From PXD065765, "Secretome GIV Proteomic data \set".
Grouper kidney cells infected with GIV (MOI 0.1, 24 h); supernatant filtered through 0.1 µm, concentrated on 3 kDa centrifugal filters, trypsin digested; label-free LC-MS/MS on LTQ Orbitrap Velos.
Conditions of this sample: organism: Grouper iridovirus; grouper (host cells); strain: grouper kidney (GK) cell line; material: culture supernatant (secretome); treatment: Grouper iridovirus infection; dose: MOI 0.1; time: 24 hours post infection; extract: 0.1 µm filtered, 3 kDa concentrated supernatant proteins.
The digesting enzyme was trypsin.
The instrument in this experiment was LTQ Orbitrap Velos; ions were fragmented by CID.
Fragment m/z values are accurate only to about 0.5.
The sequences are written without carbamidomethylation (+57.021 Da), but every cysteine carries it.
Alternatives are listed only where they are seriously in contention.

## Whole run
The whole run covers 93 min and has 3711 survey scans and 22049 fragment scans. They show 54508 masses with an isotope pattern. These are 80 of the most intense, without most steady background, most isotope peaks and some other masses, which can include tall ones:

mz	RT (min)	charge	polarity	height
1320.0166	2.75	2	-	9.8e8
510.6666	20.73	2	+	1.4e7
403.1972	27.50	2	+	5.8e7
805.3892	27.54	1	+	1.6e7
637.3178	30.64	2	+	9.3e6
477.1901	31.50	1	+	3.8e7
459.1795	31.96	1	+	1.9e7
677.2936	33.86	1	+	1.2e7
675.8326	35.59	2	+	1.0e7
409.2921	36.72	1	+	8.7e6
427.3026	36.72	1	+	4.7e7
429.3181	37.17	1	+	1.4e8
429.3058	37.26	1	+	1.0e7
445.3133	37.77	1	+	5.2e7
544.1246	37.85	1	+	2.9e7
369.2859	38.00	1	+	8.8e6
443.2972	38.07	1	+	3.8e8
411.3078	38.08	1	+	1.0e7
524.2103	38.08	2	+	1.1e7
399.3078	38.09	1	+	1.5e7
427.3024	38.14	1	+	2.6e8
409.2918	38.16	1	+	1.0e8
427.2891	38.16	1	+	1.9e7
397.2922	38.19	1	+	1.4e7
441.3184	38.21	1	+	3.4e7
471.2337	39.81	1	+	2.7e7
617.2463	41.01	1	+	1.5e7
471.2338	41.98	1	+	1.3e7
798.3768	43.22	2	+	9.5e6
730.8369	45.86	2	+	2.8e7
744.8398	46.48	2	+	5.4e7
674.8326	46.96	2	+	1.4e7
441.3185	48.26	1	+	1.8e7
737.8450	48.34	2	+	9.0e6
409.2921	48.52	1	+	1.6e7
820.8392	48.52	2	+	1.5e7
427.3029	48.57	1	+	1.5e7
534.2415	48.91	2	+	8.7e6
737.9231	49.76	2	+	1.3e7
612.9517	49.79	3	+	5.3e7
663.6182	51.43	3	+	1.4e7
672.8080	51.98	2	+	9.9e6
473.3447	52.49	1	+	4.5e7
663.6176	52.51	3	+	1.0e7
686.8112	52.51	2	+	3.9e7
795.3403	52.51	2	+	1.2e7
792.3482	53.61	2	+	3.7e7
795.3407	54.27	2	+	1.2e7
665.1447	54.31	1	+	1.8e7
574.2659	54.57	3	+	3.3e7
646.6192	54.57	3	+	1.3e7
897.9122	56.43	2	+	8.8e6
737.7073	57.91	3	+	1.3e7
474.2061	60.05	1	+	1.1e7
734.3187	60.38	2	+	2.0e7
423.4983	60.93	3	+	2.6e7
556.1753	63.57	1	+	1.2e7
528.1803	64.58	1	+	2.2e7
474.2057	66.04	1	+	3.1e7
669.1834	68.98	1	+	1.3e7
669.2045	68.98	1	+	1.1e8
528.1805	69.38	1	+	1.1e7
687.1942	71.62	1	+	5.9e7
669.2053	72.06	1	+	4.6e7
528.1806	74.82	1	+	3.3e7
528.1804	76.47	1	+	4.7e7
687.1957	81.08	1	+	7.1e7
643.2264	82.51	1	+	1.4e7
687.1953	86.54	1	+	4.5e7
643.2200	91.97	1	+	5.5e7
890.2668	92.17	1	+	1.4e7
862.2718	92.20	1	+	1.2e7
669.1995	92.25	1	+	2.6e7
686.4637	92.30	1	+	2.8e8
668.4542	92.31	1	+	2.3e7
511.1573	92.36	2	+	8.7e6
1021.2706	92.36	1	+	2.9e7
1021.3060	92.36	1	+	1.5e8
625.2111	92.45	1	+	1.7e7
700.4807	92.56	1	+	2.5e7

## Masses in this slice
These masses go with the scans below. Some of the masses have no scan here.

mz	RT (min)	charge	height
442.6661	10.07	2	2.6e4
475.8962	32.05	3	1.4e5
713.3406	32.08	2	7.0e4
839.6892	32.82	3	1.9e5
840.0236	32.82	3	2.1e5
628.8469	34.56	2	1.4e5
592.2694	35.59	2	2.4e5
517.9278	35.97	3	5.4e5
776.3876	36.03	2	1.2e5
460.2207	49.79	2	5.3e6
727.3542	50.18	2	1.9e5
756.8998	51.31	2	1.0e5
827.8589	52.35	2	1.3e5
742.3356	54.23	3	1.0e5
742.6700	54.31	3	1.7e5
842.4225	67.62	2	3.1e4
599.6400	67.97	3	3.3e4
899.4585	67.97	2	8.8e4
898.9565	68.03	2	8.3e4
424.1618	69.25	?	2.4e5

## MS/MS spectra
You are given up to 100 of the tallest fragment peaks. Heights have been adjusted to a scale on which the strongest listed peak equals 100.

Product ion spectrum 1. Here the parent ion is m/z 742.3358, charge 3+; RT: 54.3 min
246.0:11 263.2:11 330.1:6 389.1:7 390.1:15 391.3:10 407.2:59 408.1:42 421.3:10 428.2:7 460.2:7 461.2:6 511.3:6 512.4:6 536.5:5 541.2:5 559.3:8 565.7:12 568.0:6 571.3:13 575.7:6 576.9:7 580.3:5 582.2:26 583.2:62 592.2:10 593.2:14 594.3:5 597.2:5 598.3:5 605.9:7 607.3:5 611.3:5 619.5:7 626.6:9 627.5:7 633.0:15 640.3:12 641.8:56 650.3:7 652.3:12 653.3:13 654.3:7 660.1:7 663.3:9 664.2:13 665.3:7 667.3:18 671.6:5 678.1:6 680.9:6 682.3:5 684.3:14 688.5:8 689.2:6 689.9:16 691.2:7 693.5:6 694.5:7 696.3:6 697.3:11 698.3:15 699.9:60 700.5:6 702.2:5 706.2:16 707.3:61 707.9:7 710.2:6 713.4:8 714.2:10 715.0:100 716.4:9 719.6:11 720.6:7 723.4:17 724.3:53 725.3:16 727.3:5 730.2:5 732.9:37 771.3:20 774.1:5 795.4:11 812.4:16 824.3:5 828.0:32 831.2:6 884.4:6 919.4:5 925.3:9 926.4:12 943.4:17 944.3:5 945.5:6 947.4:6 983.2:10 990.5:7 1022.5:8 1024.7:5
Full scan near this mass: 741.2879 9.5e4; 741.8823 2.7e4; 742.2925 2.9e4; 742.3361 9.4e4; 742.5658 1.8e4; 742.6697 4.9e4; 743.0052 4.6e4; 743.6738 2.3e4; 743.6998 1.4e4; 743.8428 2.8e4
Matched peaks:
- 707.3: y12++
- 641.8: y11++
- 828.0: y14++
- 771.3: y13++
- 667.3: b6-NH3
- 943.4: b8
- 812.4: b7
- 593.2: y10++ or b10-H2O++
- 684.3: b6
- 571.3: b5
- 926.4: b8-NH3
- 246.0: y2
- 925.3: b16++ or b8-H2O
- 1022.5: y9
- 884.4: y15++
- 944.3: b8 isotope
Ranked matches:
1. NTQNLLQMPYGCGEQNMAR [very high]

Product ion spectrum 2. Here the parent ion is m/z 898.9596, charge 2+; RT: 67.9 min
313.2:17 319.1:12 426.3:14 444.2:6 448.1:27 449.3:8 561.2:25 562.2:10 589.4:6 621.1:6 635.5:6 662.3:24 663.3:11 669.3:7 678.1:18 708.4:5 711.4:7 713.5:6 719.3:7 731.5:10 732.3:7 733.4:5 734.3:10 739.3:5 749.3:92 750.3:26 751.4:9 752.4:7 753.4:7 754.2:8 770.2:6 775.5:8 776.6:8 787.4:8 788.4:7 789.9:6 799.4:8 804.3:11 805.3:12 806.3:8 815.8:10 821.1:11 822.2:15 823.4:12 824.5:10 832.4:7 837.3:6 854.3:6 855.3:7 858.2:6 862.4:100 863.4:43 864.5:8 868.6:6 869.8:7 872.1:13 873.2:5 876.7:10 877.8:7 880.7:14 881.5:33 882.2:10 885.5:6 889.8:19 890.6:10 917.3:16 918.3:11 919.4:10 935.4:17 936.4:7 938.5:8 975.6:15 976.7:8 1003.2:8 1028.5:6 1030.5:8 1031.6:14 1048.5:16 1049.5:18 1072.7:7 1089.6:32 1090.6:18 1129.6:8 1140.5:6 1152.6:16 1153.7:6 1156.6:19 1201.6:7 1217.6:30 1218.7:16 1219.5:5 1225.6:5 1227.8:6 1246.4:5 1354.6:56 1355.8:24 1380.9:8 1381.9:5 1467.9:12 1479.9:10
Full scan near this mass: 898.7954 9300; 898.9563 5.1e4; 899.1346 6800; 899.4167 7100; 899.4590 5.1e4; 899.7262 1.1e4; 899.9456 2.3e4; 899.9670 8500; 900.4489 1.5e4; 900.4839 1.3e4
Matched peaks:
- 862.4: y8
- 749.3: y7
- 863.4: y8 isotope
- 1089.6: y10
- 1217.6: y11
- 448.1: y4
- 750.3: y7 isotope
- 561.2: y5
- 662.3: y6
- 889.8: precursor-H2O++
- 1090.6: y10 isotope
- 935.4: b8
- 1048.5: b9
- 1218.7: y11 isotope
- 917.3: b8-H2O
- 975.6: y9
- 822.2: b7
- 805.3: b7-NH3
- 319.1: y3
- 663.3: y6 isotope
- 804.3: b7-H2O
- 734.3: y13++
- 976.7: y9 isotope
- 1030.5: b9-H2O
- 449.3: y4 isotope
- 936.4: b8 isotope
- 708.4: b6
Ranked matches:
1. ISESYQNILSTIEGSR [very high]

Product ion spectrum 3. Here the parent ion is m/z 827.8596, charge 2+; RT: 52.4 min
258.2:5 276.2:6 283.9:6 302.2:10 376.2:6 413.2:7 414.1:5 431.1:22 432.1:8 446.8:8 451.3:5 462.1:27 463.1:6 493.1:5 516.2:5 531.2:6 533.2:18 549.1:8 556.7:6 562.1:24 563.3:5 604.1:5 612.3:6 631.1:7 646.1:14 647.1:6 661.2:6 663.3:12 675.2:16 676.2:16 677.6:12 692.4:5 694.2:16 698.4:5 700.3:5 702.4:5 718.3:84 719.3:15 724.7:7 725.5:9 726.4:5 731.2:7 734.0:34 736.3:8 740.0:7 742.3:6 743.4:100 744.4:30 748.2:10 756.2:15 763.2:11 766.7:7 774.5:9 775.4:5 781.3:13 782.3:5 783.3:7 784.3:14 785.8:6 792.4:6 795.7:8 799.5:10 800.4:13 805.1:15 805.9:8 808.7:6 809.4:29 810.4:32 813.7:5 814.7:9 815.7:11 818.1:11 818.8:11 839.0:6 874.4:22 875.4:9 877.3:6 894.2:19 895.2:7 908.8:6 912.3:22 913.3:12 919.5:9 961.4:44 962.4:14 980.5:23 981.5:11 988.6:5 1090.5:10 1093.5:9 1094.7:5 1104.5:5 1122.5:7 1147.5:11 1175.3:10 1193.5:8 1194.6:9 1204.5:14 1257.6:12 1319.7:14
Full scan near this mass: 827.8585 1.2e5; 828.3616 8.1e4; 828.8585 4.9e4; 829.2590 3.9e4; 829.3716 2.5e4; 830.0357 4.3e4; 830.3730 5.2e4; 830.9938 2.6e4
Matched peaks:
- 743.4: y7
- 961.4: y9
- 734.0: y14++
- 744.4: y7 isotope
- 462.1: y4
- 912.3: b9
- 874.4: y8
- 533.2: y5
- 694.2: b7
- 676.2: b7-H2O
- 962.4: y9 isotope
- 1319.7: y13
- 1204.5: y12
- 781.3: b8
- 913.3: b9 isotope
- 1147.5: y11
- 818.8: precursor-H2O++
- 763.2: b8-H2O
- 1090.5: y10
- 799.5: y15++
- 875.4: y8 isotope
- 1193.5: b12
- 1122.5: b11
- 463.1: y4 isotope
- 276.2: y2
- 516.2: y5-NH3
- 782.3: b8 isotope
Ranked matches:
1. GMFDGGESMPLAGEEK [very high]

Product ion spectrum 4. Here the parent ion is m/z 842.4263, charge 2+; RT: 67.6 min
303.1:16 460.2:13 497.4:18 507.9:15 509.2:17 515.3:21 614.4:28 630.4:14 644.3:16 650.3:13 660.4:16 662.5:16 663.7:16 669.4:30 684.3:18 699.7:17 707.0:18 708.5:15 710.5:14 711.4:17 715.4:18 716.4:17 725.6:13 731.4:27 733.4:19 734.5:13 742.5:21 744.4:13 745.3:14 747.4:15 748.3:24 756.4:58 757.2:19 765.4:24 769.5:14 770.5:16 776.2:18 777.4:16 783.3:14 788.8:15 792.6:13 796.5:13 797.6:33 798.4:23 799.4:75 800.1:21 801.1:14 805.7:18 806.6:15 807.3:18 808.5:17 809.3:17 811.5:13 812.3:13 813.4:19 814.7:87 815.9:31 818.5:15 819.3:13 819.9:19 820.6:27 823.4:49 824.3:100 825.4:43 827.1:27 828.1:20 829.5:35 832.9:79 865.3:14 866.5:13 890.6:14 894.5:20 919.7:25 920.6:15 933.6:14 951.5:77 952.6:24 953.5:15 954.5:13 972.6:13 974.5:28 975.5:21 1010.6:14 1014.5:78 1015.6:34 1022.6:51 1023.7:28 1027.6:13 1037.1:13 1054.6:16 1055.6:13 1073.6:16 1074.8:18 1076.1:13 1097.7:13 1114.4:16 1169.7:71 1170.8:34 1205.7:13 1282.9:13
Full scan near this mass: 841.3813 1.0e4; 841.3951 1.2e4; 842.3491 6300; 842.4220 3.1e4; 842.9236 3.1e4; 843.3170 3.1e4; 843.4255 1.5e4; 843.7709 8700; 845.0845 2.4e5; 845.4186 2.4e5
Matched peaks:
- 951.5: y8
- 1169.7: y10
- 756.4: y13++
- 1022.6: y9
- 1170.8: y10 isotope
- 1023.7: y9 isotope
- 731.4: y6
- 952.6: y8 isotope
- 515.3: b5
- 894.5: y7
- 733.4: b7
- 1054.6: b10
- 644.3: b6-H2O
- 630.4: y5
- 1055.6: b10 isotope
Ranked matches:
1. DGQTLFAGYTDNLIR [very high]

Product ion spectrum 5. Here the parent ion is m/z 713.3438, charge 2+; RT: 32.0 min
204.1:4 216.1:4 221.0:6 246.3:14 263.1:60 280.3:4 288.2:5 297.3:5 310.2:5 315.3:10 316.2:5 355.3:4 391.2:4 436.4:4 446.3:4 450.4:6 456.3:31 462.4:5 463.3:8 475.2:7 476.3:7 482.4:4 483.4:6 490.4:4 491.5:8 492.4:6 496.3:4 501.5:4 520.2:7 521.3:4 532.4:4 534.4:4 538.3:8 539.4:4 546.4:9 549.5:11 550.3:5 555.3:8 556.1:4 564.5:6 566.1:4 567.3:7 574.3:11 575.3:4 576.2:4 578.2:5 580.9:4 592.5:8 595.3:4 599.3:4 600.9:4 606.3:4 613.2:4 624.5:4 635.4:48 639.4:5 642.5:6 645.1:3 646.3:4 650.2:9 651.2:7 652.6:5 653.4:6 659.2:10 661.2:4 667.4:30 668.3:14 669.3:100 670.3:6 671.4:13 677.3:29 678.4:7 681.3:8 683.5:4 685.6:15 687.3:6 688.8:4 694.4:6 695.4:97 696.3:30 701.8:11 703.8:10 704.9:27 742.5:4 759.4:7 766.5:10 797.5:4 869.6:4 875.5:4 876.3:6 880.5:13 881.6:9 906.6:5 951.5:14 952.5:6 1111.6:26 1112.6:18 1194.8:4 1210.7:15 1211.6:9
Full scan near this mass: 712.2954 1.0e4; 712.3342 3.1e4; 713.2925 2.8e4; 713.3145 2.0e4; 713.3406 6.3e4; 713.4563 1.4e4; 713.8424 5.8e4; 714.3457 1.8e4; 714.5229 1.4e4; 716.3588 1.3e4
Matched peaks:
- 667.4: y6
- 1111.6: y10
- 1112.6: y10 isotope
- 1210.7: y11
- 951.5: y9
- 668.3: y6 isotope
- 880.5: y8
- 315.3: b3
- 766.5: y7
- 546.4: b5
- 1211.6: y11 isotope
- 881.6: y8 isotope
- 759.4: b7
- 520.2: y5
- 475.2: b4
- 952.5: y9 isotope
- 297.3: b3-H2O
- 906.6: b8
- 742.5: b7-NH3
- 216.1: b2
- 1194.8: b11
Ranked matches:
1. SKVCANVFCGAGR [very high]

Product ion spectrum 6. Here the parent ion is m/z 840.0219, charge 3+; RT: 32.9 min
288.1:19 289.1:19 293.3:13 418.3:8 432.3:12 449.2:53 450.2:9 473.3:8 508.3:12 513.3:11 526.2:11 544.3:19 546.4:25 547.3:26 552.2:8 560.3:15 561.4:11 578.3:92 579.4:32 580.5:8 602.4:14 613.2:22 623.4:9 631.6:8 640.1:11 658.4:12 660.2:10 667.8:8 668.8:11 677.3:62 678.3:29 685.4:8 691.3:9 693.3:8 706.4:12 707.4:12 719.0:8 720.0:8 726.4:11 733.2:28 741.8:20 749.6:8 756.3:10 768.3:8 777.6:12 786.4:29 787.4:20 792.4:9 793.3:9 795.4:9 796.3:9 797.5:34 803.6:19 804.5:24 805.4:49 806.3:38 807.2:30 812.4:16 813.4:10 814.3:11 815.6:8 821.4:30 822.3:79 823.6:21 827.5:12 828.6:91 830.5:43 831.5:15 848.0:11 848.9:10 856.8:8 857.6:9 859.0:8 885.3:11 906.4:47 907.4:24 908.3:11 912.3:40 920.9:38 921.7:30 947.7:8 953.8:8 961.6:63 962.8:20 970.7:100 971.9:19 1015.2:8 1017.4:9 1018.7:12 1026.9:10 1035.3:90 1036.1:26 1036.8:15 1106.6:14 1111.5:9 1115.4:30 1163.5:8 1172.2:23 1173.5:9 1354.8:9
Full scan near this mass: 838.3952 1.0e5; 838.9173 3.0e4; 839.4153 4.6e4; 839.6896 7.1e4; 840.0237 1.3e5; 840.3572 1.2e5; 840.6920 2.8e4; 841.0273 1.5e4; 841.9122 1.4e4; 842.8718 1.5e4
Matched peaks:
- 970.7: b17++
- 578.3: y4
- 1035.3: b18++ or y8
- 961.6: b17-H2O++
- 677.3: y5
- 449.2: y3
- 805.4: y6
- 906.4: y7
- 920.9: b16++
- 797.5: b14-H2O++
- 579.4: y4 isotope
- 1115.4: y19++ or b19++
- 678.3: y5 isotope
- 907.4: y7 isotope
- 1172.2: b20++
- 741.8: b13++
- 289.1: y2 or b2
- 560.3: y4-H2O
- 602.4: b5
- 706.4: b12++
- 848.0: b15-H2O++
- 640.1: y11++
- 450.2: y3 isotope
- 1017.4: y8-H2O
- 473.3: b4
- 856.8: b15++
- 1163.5: y10
Ranked matches:
1. KCALEDETYEDGAETQVECNR as its M+1 isotope [high]

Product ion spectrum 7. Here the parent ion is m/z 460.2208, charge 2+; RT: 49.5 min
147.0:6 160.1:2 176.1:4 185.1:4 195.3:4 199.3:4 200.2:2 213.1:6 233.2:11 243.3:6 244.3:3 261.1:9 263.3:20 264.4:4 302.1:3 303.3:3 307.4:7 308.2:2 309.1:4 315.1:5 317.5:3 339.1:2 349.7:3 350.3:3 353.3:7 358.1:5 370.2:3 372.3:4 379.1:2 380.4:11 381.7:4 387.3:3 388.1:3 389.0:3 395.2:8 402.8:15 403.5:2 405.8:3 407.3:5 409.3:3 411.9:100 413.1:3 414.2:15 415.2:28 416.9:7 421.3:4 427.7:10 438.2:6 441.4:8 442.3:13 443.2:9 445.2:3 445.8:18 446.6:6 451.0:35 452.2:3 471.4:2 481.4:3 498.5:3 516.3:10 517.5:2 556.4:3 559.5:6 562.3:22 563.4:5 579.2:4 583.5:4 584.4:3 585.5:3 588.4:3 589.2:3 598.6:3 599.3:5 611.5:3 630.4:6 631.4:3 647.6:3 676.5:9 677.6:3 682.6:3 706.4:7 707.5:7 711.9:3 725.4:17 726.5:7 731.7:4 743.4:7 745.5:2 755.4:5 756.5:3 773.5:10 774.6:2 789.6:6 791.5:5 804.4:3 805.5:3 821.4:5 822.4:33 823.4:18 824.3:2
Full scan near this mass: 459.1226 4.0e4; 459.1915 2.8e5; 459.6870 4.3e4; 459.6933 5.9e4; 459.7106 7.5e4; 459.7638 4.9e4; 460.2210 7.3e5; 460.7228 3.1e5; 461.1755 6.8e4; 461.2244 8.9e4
Matched peaks:
- 451.0: precursor-H2O++
- 415.2: y5
- 562.3: y6 or b5
- 773.5: b8
- 676.5: b7
- 243.3: b2
- 755.4: b8-H2O
- 677.6: b7 isotope
- 756.5: b8-H2O isotope
- 774.6: b8 isotope
Ranked matches:
1. NKDM(ox)GGGPK [high]

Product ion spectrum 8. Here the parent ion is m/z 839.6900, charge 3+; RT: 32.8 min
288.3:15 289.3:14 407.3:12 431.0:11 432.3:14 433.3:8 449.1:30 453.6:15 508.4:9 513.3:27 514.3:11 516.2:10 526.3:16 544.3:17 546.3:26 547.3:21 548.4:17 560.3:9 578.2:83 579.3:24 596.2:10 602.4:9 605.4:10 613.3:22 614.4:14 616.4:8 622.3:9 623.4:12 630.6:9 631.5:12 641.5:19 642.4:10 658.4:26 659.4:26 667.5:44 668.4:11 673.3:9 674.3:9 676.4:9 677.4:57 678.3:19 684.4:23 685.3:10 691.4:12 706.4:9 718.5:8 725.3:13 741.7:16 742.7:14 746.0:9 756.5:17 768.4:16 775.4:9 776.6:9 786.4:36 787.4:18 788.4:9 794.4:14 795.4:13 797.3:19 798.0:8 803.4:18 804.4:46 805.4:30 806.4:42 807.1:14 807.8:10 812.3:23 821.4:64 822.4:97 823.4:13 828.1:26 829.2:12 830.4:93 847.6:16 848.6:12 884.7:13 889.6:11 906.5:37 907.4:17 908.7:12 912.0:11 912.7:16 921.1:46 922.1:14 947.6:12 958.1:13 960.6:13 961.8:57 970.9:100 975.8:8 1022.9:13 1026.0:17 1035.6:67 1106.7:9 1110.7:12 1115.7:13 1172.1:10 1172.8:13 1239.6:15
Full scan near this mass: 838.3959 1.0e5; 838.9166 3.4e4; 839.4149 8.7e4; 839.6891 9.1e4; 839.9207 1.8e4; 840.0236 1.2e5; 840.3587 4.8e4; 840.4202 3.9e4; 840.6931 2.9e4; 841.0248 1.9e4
Matched peaks:
- 970.9: b17++
- 578.2: y4
- 677.4: y5
- 921.1: b16++
- 806.4: b14++
- 906.5: y7
- 449.1: y3
- 805.4: y6
- 579.3: y4 isotope
- 678.3: y5 isotope
- 907.4: y7 isotope
- 1239.6: b10
- 1022.9: y17++
- 1172.1: b20++
- 602.4: b5
- 706.4: b12++
- 560.3: y4-H2O
Ranked matches:
1. KCALEDETYEDGAETQVECNR [very high]

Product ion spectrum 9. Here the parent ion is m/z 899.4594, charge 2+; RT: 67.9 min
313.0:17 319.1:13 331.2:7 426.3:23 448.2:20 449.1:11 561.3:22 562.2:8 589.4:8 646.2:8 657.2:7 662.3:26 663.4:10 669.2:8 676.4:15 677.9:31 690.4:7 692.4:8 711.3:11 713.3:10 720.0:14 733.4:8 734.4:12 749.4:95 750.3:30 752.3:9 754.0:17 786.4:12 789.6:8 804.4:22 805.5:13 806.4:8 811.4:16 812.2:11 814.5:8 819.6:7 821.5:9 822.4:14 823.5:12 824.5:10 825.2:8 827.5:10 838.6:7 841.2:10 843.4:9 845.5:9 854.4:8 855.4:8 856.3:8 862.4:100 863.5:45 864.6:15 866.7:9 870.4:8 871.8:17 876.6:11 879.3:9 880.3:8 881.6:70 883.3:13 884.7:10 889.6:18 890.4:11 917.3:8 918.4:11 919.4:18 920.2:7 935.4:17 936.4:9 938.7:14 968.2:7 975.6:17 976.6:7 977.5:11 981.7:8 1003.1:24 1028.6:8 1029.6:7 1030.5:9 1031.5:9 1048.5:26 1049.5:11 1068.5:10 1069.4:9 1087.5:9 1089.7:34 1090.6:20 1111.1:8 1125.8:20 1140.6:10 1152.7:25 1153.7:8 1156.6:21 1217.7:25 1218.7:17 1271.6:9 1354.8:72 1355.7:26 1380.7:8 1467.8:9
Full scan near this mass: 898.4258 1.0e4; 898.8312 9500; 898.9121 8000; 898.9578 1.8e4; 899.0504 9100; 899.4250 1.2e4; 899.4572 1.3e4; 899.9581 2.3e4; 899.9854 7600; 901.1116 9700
Matched peaks:
- 862.4: y8
- 749.4: y7
- 863.5: y8 isotope
- 1089.7: y10
- 750.3: y7 isotope
- 662.3: y6
- 1048.5: b9
- 1217.7: y11
- 804.4: b7-H2O
- 561.3: y5
- 448.2: y4
- 1090.6: y10 isotope
- 935.4: b8
- 1218.7: y11 isotope
- 975.6: y9
- 822.4: b7
- 319.1: y3
- 805.5: b7-H2O isotope
- 734.4: y13++
- 918.4: b8-NH3
- 1049.5: b9 isotope
- 663.4: y6 isotope
- 936.4: b8 isotope
- 1030.5: b9-H2O
- 1467.8: y13
- 917.3: b8-H2O
- 1380.7: y12
- 690.4: b6-H2O
- 976.6: y9 isotope
Ranked matches:
1. ISESYQNILSTIEGSR as its M+1 isotope [very high]

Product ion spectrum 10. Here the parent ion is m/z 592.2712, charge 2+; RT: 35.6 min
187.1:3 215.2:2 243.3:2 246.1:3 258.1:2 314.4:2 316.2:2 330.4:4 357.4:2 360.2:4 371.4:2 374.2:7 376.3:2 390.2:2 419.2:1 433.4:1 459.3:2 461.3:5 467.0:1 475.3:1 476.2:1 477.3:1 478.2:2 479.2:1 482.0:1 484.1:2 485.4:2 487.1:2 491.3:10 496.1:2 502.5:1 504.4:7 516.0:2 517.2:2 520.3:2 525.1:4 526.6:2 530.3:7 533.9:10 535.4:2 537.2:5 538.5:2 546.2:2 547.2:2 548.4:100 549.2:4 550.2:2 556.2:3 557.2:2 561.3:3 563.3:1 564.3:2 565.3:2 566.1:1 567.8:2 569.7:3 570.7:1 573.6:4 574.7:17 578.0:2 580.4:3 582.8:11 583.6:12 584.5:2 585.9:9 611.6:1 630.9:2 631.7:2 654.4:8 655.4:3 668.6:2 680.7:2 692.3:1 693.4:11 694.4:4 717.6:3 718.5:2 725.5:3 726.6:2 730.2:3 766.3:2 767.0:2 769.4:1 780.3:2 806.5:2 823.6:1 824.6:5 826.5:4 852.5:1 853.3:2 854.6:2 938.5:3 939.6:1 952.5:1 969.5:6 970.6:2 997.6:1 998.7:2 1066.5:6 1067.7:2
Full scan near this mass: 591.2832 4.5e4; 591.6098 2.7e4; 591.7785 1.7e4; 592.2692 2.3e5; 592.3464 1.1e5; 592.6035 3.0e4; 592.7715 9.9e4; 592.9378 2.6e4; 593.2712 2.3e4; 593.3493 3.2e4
Matched peaks:
- 583.6: precursor-H2O++
- 693.4: b6
- 533.9: b9++
- 491.3: y4
- 654.4: y5
- 530.3: b5
- 1066.5: b9
- 969.5: y8
- 694.4: b6 isotope
- 360.2: y3
- 655.4: y5 isotope
- 938.5: b8
- 725.5: y6
- 246.1: y2
- 459.3: b4
- 970.6: y8 isotope
- 726.6: y6 isotope
- 939.6: b8 isotope
Ranked matches:
1. DVDEAYMNKV [very high]

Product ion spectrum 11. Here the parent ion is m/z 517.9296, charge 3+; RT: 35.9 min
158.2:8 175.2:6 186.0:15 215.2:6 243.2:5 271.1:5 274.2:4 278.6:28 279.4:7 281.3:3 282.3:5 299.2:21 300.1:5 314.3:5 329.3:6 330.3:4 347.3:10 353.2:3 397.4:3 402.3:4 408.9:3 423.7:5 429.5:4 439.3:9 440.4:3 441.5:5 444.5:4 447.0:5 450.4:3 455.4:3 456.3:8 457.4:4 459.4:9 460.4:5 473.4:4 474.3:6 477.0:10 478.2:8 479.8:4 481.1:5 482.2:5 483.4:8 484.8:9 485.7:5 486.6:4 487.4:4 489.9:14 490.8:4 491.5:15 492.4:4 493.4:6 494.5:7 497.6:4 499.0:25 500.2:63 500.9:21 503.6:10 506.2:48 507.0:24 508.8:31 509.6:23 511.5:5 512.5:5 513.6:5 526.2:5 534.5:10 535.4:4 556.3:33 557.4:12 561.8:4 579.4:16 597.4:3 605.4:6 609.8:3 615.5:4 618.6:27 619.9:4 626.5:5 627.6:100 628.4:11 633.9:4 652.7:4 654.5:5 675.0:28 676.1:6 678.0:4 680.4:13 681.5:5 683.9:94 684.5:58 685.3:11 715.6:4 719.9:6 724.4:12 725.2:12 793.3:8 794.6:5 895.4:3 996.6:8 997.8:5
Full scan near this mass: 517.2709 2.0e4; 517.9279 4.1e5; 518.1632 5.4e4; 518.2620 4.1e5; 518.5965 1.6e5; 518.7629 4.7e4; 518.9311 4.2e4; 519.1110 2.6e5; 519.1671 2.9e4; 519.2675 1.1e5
Matched peaks:
- 627.6: y11++
- 683.9: y12++
- 556.3: y5
- 278.6: y5++
- 675.0: y12-H2O++
- 499.0: b9++
- 299.2: b3
- 186.0: b2
- 489.9: b9-H2O++
- 680.4: b13-H2O++
- 557.4: y5 isotope
- 534.5: y10++
- 459.4: y4
- 439.3: b8-H2O++
- 158.2: a2 or y1-NH3
- 996.6: b9
- 175.2: y1
- 997.8: b9 isotope
- 402.3: y3
- 274.2: y2
- 895.4: b8
Ranked matches:
1. NALWHTGDTPGQVR [very high]

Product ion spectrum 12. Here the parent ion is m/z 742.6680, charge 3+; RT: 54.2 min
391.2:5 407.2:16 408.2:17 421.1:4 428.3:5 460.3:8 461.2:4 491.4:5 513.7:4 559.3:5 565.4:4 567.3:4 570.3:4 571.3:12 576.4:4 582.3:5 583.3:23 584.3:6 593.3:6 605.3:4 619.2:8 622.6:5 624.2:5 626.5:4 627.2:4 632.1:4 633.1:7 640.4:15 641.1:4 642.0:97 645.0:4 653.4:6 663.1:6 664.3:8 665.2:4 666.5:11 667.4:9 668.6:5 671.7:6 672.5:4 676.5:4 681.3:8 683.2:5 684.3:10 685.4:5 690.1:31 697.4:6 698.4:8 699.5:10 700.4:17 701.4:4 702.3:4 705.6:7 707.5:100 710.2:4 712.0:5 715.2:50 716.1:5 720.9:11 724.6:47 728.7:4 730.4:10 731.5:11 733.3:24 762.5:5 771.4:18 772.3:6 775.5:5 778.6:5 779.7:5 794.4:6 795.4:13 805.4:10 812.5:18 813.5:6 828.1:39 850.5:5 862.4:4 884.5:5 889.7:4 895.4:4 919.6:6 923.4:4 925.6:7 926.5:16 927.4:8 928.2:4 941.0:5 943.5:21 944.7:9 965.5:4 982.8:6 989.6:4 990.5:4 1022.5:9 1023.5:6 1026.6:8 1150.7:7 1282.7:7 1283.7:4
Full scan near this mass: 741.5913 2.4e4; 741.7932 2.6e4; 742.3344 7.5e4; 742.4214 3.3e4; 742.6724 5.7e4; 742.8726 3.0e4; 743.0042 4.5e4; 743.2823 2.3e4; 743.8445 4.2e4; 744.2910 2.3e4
Matched peaks:
- 707.5: y12++
- 642.0: y11++
- 828.1: y14++
- 943.5: b8
- 812.5: b7
- 771.4: y13++
- 926.5: b8-NH3
- 571.3: b5
- 666.5: b6-H2O
- 684.3: b6
- 805.4: y7
- 730.4: y6-H2O or b13-H2O++
- 1022.5: y9
- 944.7: b8 isotope
- 927.4: b8-NH3 isotope
- 1023.5: y9 isotope
- 794.4: b7-H2O
- 813.5: b7 isotope
- 884.5: y15++
- 685.4: b6 isotope
- 965.5: y8
Ranked matches:
1. NTQNLLQMPYGCGEQNMAR as its M+1 isotope [high]

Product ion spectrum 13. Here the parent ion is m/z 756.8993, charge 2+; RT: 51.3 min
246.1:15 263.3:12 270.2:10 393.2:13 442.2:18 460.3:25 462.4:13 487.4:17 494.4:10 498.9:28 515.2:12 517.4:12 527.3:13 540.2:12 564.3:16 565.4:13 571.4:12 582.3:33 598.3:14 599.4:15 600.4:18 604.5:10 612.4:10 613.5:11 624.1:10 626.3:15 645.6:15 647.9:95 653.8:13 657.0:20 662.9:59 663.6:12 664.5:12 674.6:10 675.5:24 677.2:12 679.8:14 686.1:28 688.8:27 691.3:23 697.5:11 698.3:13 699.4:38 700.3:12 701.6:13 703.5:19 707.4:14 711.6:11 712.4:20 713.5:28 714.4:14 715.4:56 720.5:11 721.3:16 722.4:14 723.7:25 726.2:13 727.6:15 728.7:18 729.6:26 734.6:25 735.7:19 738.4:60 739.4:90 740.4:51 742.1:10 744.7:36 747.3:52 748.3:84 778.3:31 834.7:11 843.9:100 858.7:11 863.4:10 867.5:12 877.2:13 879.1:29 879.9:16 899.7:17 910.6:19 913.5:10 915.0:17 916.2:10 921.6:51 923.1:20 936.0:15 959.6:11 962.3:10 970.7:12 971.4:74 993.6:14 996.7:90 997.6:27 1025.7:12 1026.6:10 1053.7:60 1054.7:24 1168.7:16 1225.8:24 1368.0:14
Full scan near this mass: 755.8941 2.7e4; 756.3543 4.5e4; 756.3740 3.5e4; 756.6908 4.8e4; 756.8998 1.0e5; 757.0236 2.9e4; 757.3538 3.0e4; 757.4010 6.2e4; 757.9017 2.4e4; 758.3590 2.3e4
Matched peaks:
- 996.7: y9
- 748.3: precursor-H2O++
- 1053.7: y10
- 662.9: y13++
- 715.4: y6
- 997.6: y9 isotope
- 460.3: b5
- 1225.8: y12
- 1054.7: y10 isotope
- 442.2: b5-H2O
- 600.4: y5
- 899.7: y8
- 487.4: y4
- 1168.7: y11
- 246.1: y2
- 517.4: b6
- 711.6: b8
- 613.5: y12++
- 697.5: y6-H2O or y14-H2O++
- 270.2: b3-H2O
- 913.5: b10
Ranked matches:
1. TSVGDGPPSDILQVK [very high]

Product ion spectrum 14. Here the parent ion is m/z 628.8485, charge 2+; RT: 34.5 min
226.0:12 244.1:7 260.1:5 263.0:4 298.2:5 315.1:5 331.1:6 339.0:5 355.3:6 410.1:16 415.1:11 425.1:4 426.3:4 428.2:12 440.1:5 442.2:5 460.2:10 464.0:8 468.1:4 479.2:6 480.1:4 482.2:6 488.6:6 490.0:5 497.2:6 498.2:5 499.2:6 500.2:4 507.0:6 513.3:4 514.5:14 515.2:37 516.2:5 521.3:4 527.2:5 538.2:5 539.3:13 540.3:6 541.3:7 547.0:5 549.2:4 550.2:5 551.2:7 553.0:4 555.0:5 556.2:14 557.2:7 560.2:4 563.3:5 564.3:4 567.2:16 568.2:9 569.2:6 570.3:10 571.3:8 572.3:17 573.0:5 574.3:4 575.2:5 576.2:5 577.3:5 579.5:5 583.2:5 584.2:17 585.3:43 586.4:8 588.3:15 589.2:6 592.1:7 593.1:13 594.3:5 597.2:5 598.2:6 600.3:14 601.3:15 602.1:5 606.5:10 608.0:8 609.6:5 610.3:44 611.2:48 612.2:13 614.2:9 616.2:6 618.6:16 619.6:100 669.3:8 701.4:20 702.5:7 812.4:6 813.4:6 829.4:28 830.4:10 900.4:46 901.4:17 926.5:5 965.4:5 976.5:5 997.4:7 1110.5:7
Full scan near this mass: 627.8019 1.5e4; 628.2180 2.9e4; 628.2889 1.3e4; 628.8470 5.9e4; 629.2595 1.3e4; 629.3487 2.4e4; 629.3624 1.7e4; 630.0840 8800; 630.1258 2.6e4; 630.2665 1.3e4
Matched peaks:
- 619.6: precursor-H2O++
- 900.4: y8
- 515.2: y9++
- 829.4: y7
- 701.4: y6
- 901.4: y8 isotope
- 572.3: y10++
- 410.1: b4-H2O
- 588.3: y5
- 556.2: b5
- 539.3: b5-NH3
- 428.2: b4
- 415.1: y7++
- 570.3: y5-H2O
- 460.2: y4
- 830.4: y7 isotope
- 669.3: b6
- 997.4: b9
- 557.2: b5 isotope
- 1110.5: b10
- 702.5: y6 isotope
- 540.3: b5-NH3 isotope
- 589.2: y5 isotope
- 812.4: y7-NH3
- 331.1: y3
- 926.5: b8
- 339.0: b3-H2O
- 538.2: b5-H2O
- 260.1: y2
Ranked matches:
1. (ac)-ADKAQLQEAIK [very high]

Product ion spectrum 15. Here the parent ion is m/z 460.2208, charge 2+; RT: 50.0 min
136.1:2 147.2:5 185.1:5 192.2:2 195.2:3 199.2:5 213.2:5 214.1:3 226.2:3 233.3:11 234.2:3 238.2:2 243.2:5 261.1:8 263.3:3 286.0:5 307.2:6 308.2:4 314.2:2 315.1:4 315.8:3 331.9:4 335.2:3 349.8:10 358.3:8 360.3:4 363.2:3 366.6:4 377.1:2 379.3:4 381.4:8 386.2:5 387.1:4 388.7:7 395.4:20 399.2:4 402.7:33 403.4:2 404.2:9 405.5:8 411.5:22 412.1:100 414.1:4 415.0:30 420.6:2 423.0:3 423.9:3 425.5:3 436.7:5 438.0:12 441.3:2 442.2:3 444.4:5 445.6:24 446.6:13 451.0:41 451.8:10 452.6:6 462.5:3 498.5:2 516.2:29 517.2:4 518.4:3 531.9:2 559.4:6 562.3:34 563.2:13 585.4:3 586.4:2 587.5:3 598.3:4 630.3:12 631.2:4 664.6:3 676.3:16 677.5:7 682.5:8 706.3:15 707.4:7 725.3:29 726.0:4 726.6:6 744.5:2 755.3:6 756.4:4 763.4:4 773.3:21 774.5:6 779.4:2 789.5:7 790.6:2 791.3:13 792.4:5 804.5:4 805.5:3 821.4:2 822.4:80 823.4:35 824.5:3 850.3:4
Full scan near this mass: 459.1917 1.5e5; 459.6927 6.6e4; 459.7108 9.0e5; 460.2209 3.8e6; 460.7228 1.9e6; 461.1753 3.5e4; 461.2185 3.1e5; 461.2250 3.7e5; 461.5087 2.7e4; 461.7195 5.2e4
The same precursor as scan 7 and at about the same time. The peaks in common include scan 7's b2, b7 and b8.
Matched peaks:
- 451.0: precursor-H2O++
- 562.3: y6
- 773.3: b8
- 676.3: b7
- 563.2: y6 isotope
- 677.5: b7 isotope
- 774.5: b8 isotope
- 755.3: b8-H2O
- 243.2: b2
- 147.2: y1
- 756.4: b8-H2O isotope
Ranked matches:
1. NKDM(ox)GGGPK [moderate]

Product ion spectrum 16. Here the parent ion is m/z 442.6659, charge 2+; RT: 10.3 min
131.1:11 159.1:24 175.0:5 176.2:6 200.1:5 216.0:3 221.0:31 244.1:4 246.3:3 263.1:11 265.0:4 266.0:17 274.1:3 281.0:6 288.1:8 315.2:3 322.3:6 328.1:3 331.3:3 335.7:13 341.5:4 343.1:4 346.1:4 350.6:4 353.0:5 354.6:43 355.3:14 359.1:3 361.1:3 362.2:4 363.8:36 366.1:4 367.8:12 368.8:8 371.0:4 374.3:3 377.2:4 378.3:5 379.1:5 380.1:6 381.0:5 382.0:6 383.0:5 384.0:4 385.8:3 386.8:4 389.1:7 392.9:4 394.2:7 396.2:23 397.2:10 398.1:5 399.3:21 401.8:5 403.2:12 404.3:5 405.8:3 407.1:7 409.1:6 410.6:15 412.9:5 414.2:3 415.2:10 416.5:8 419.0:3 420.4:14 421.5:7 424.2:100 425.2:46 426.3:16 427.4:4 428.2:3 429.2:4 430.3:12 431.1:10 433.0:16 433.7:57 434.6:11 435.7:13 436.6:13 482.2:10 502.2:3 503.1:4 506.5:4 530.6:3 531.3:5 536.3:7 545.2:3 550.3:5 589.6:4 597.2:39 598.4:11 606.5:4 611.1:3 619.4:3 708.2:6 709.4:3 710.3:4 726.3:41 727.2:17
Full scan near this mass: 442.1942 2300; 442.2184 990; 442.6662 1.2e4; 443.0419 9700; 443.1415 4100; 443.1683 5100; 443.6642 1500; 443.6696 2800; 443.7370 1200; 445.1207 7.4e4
Matched peaks:
- 433.7: precursor-H2O++
- 726.3: y5
- 597.2: y4
- 363.8: y5++
- 159.1: b2
- 399.3: y6++
- 727.2: y5 isotope
- 403.2: b4
- 131.1: a2
- 598.4: y4 isotope
- 482.2: y3
- 288.1: b3
- 322.3: y2
- 710.3: b6
- 545.2: b5-H2O
Ranked matches:
1. SAEDCM(ox)R [very high]

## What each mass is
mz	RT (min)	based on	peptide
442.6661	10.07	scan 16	SAEDCM(ox)R
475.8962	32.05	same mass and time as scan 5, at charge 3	SKVCANVFCGAGR
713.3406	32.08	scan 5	SKVCANVFCGAGR
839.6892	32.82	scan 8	KCALEDETYEDGAETQVECNR
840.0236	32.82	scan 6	KCALEDETYEDGAETQVECNR as its M+1 isotope
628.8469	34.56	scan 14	(ac)-ADKAQLQEAIK
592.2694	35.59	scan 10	DVDEAYMNKV
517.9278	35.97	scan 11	NALWHTGDTPGQVR
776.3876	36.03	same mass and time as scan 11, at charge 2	NALWHTGDTPGQVR
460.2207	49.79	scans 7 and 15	NKDM(ox)GGGPK
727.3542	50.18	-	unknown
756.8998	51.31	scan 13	TSVGDGPPSDILQVK
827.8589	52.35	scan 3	GMFDGGESMPLAGEEK
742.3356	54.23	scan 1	NTQNLLQMPYGCGEQNMAR
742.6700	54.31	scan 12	NTQNLLQMPYGCGEQNMAR as its M+1 isotope
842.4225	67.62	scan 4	DGQTLFAGYTDNLIR
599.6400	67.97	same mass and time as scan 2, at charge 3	ISESYQNILSTIEGSR
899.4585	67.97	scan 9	ISESYQNILSTIEGSR as its M+1 isotope
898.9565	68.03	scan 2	ISESYQNILSTIEGSR
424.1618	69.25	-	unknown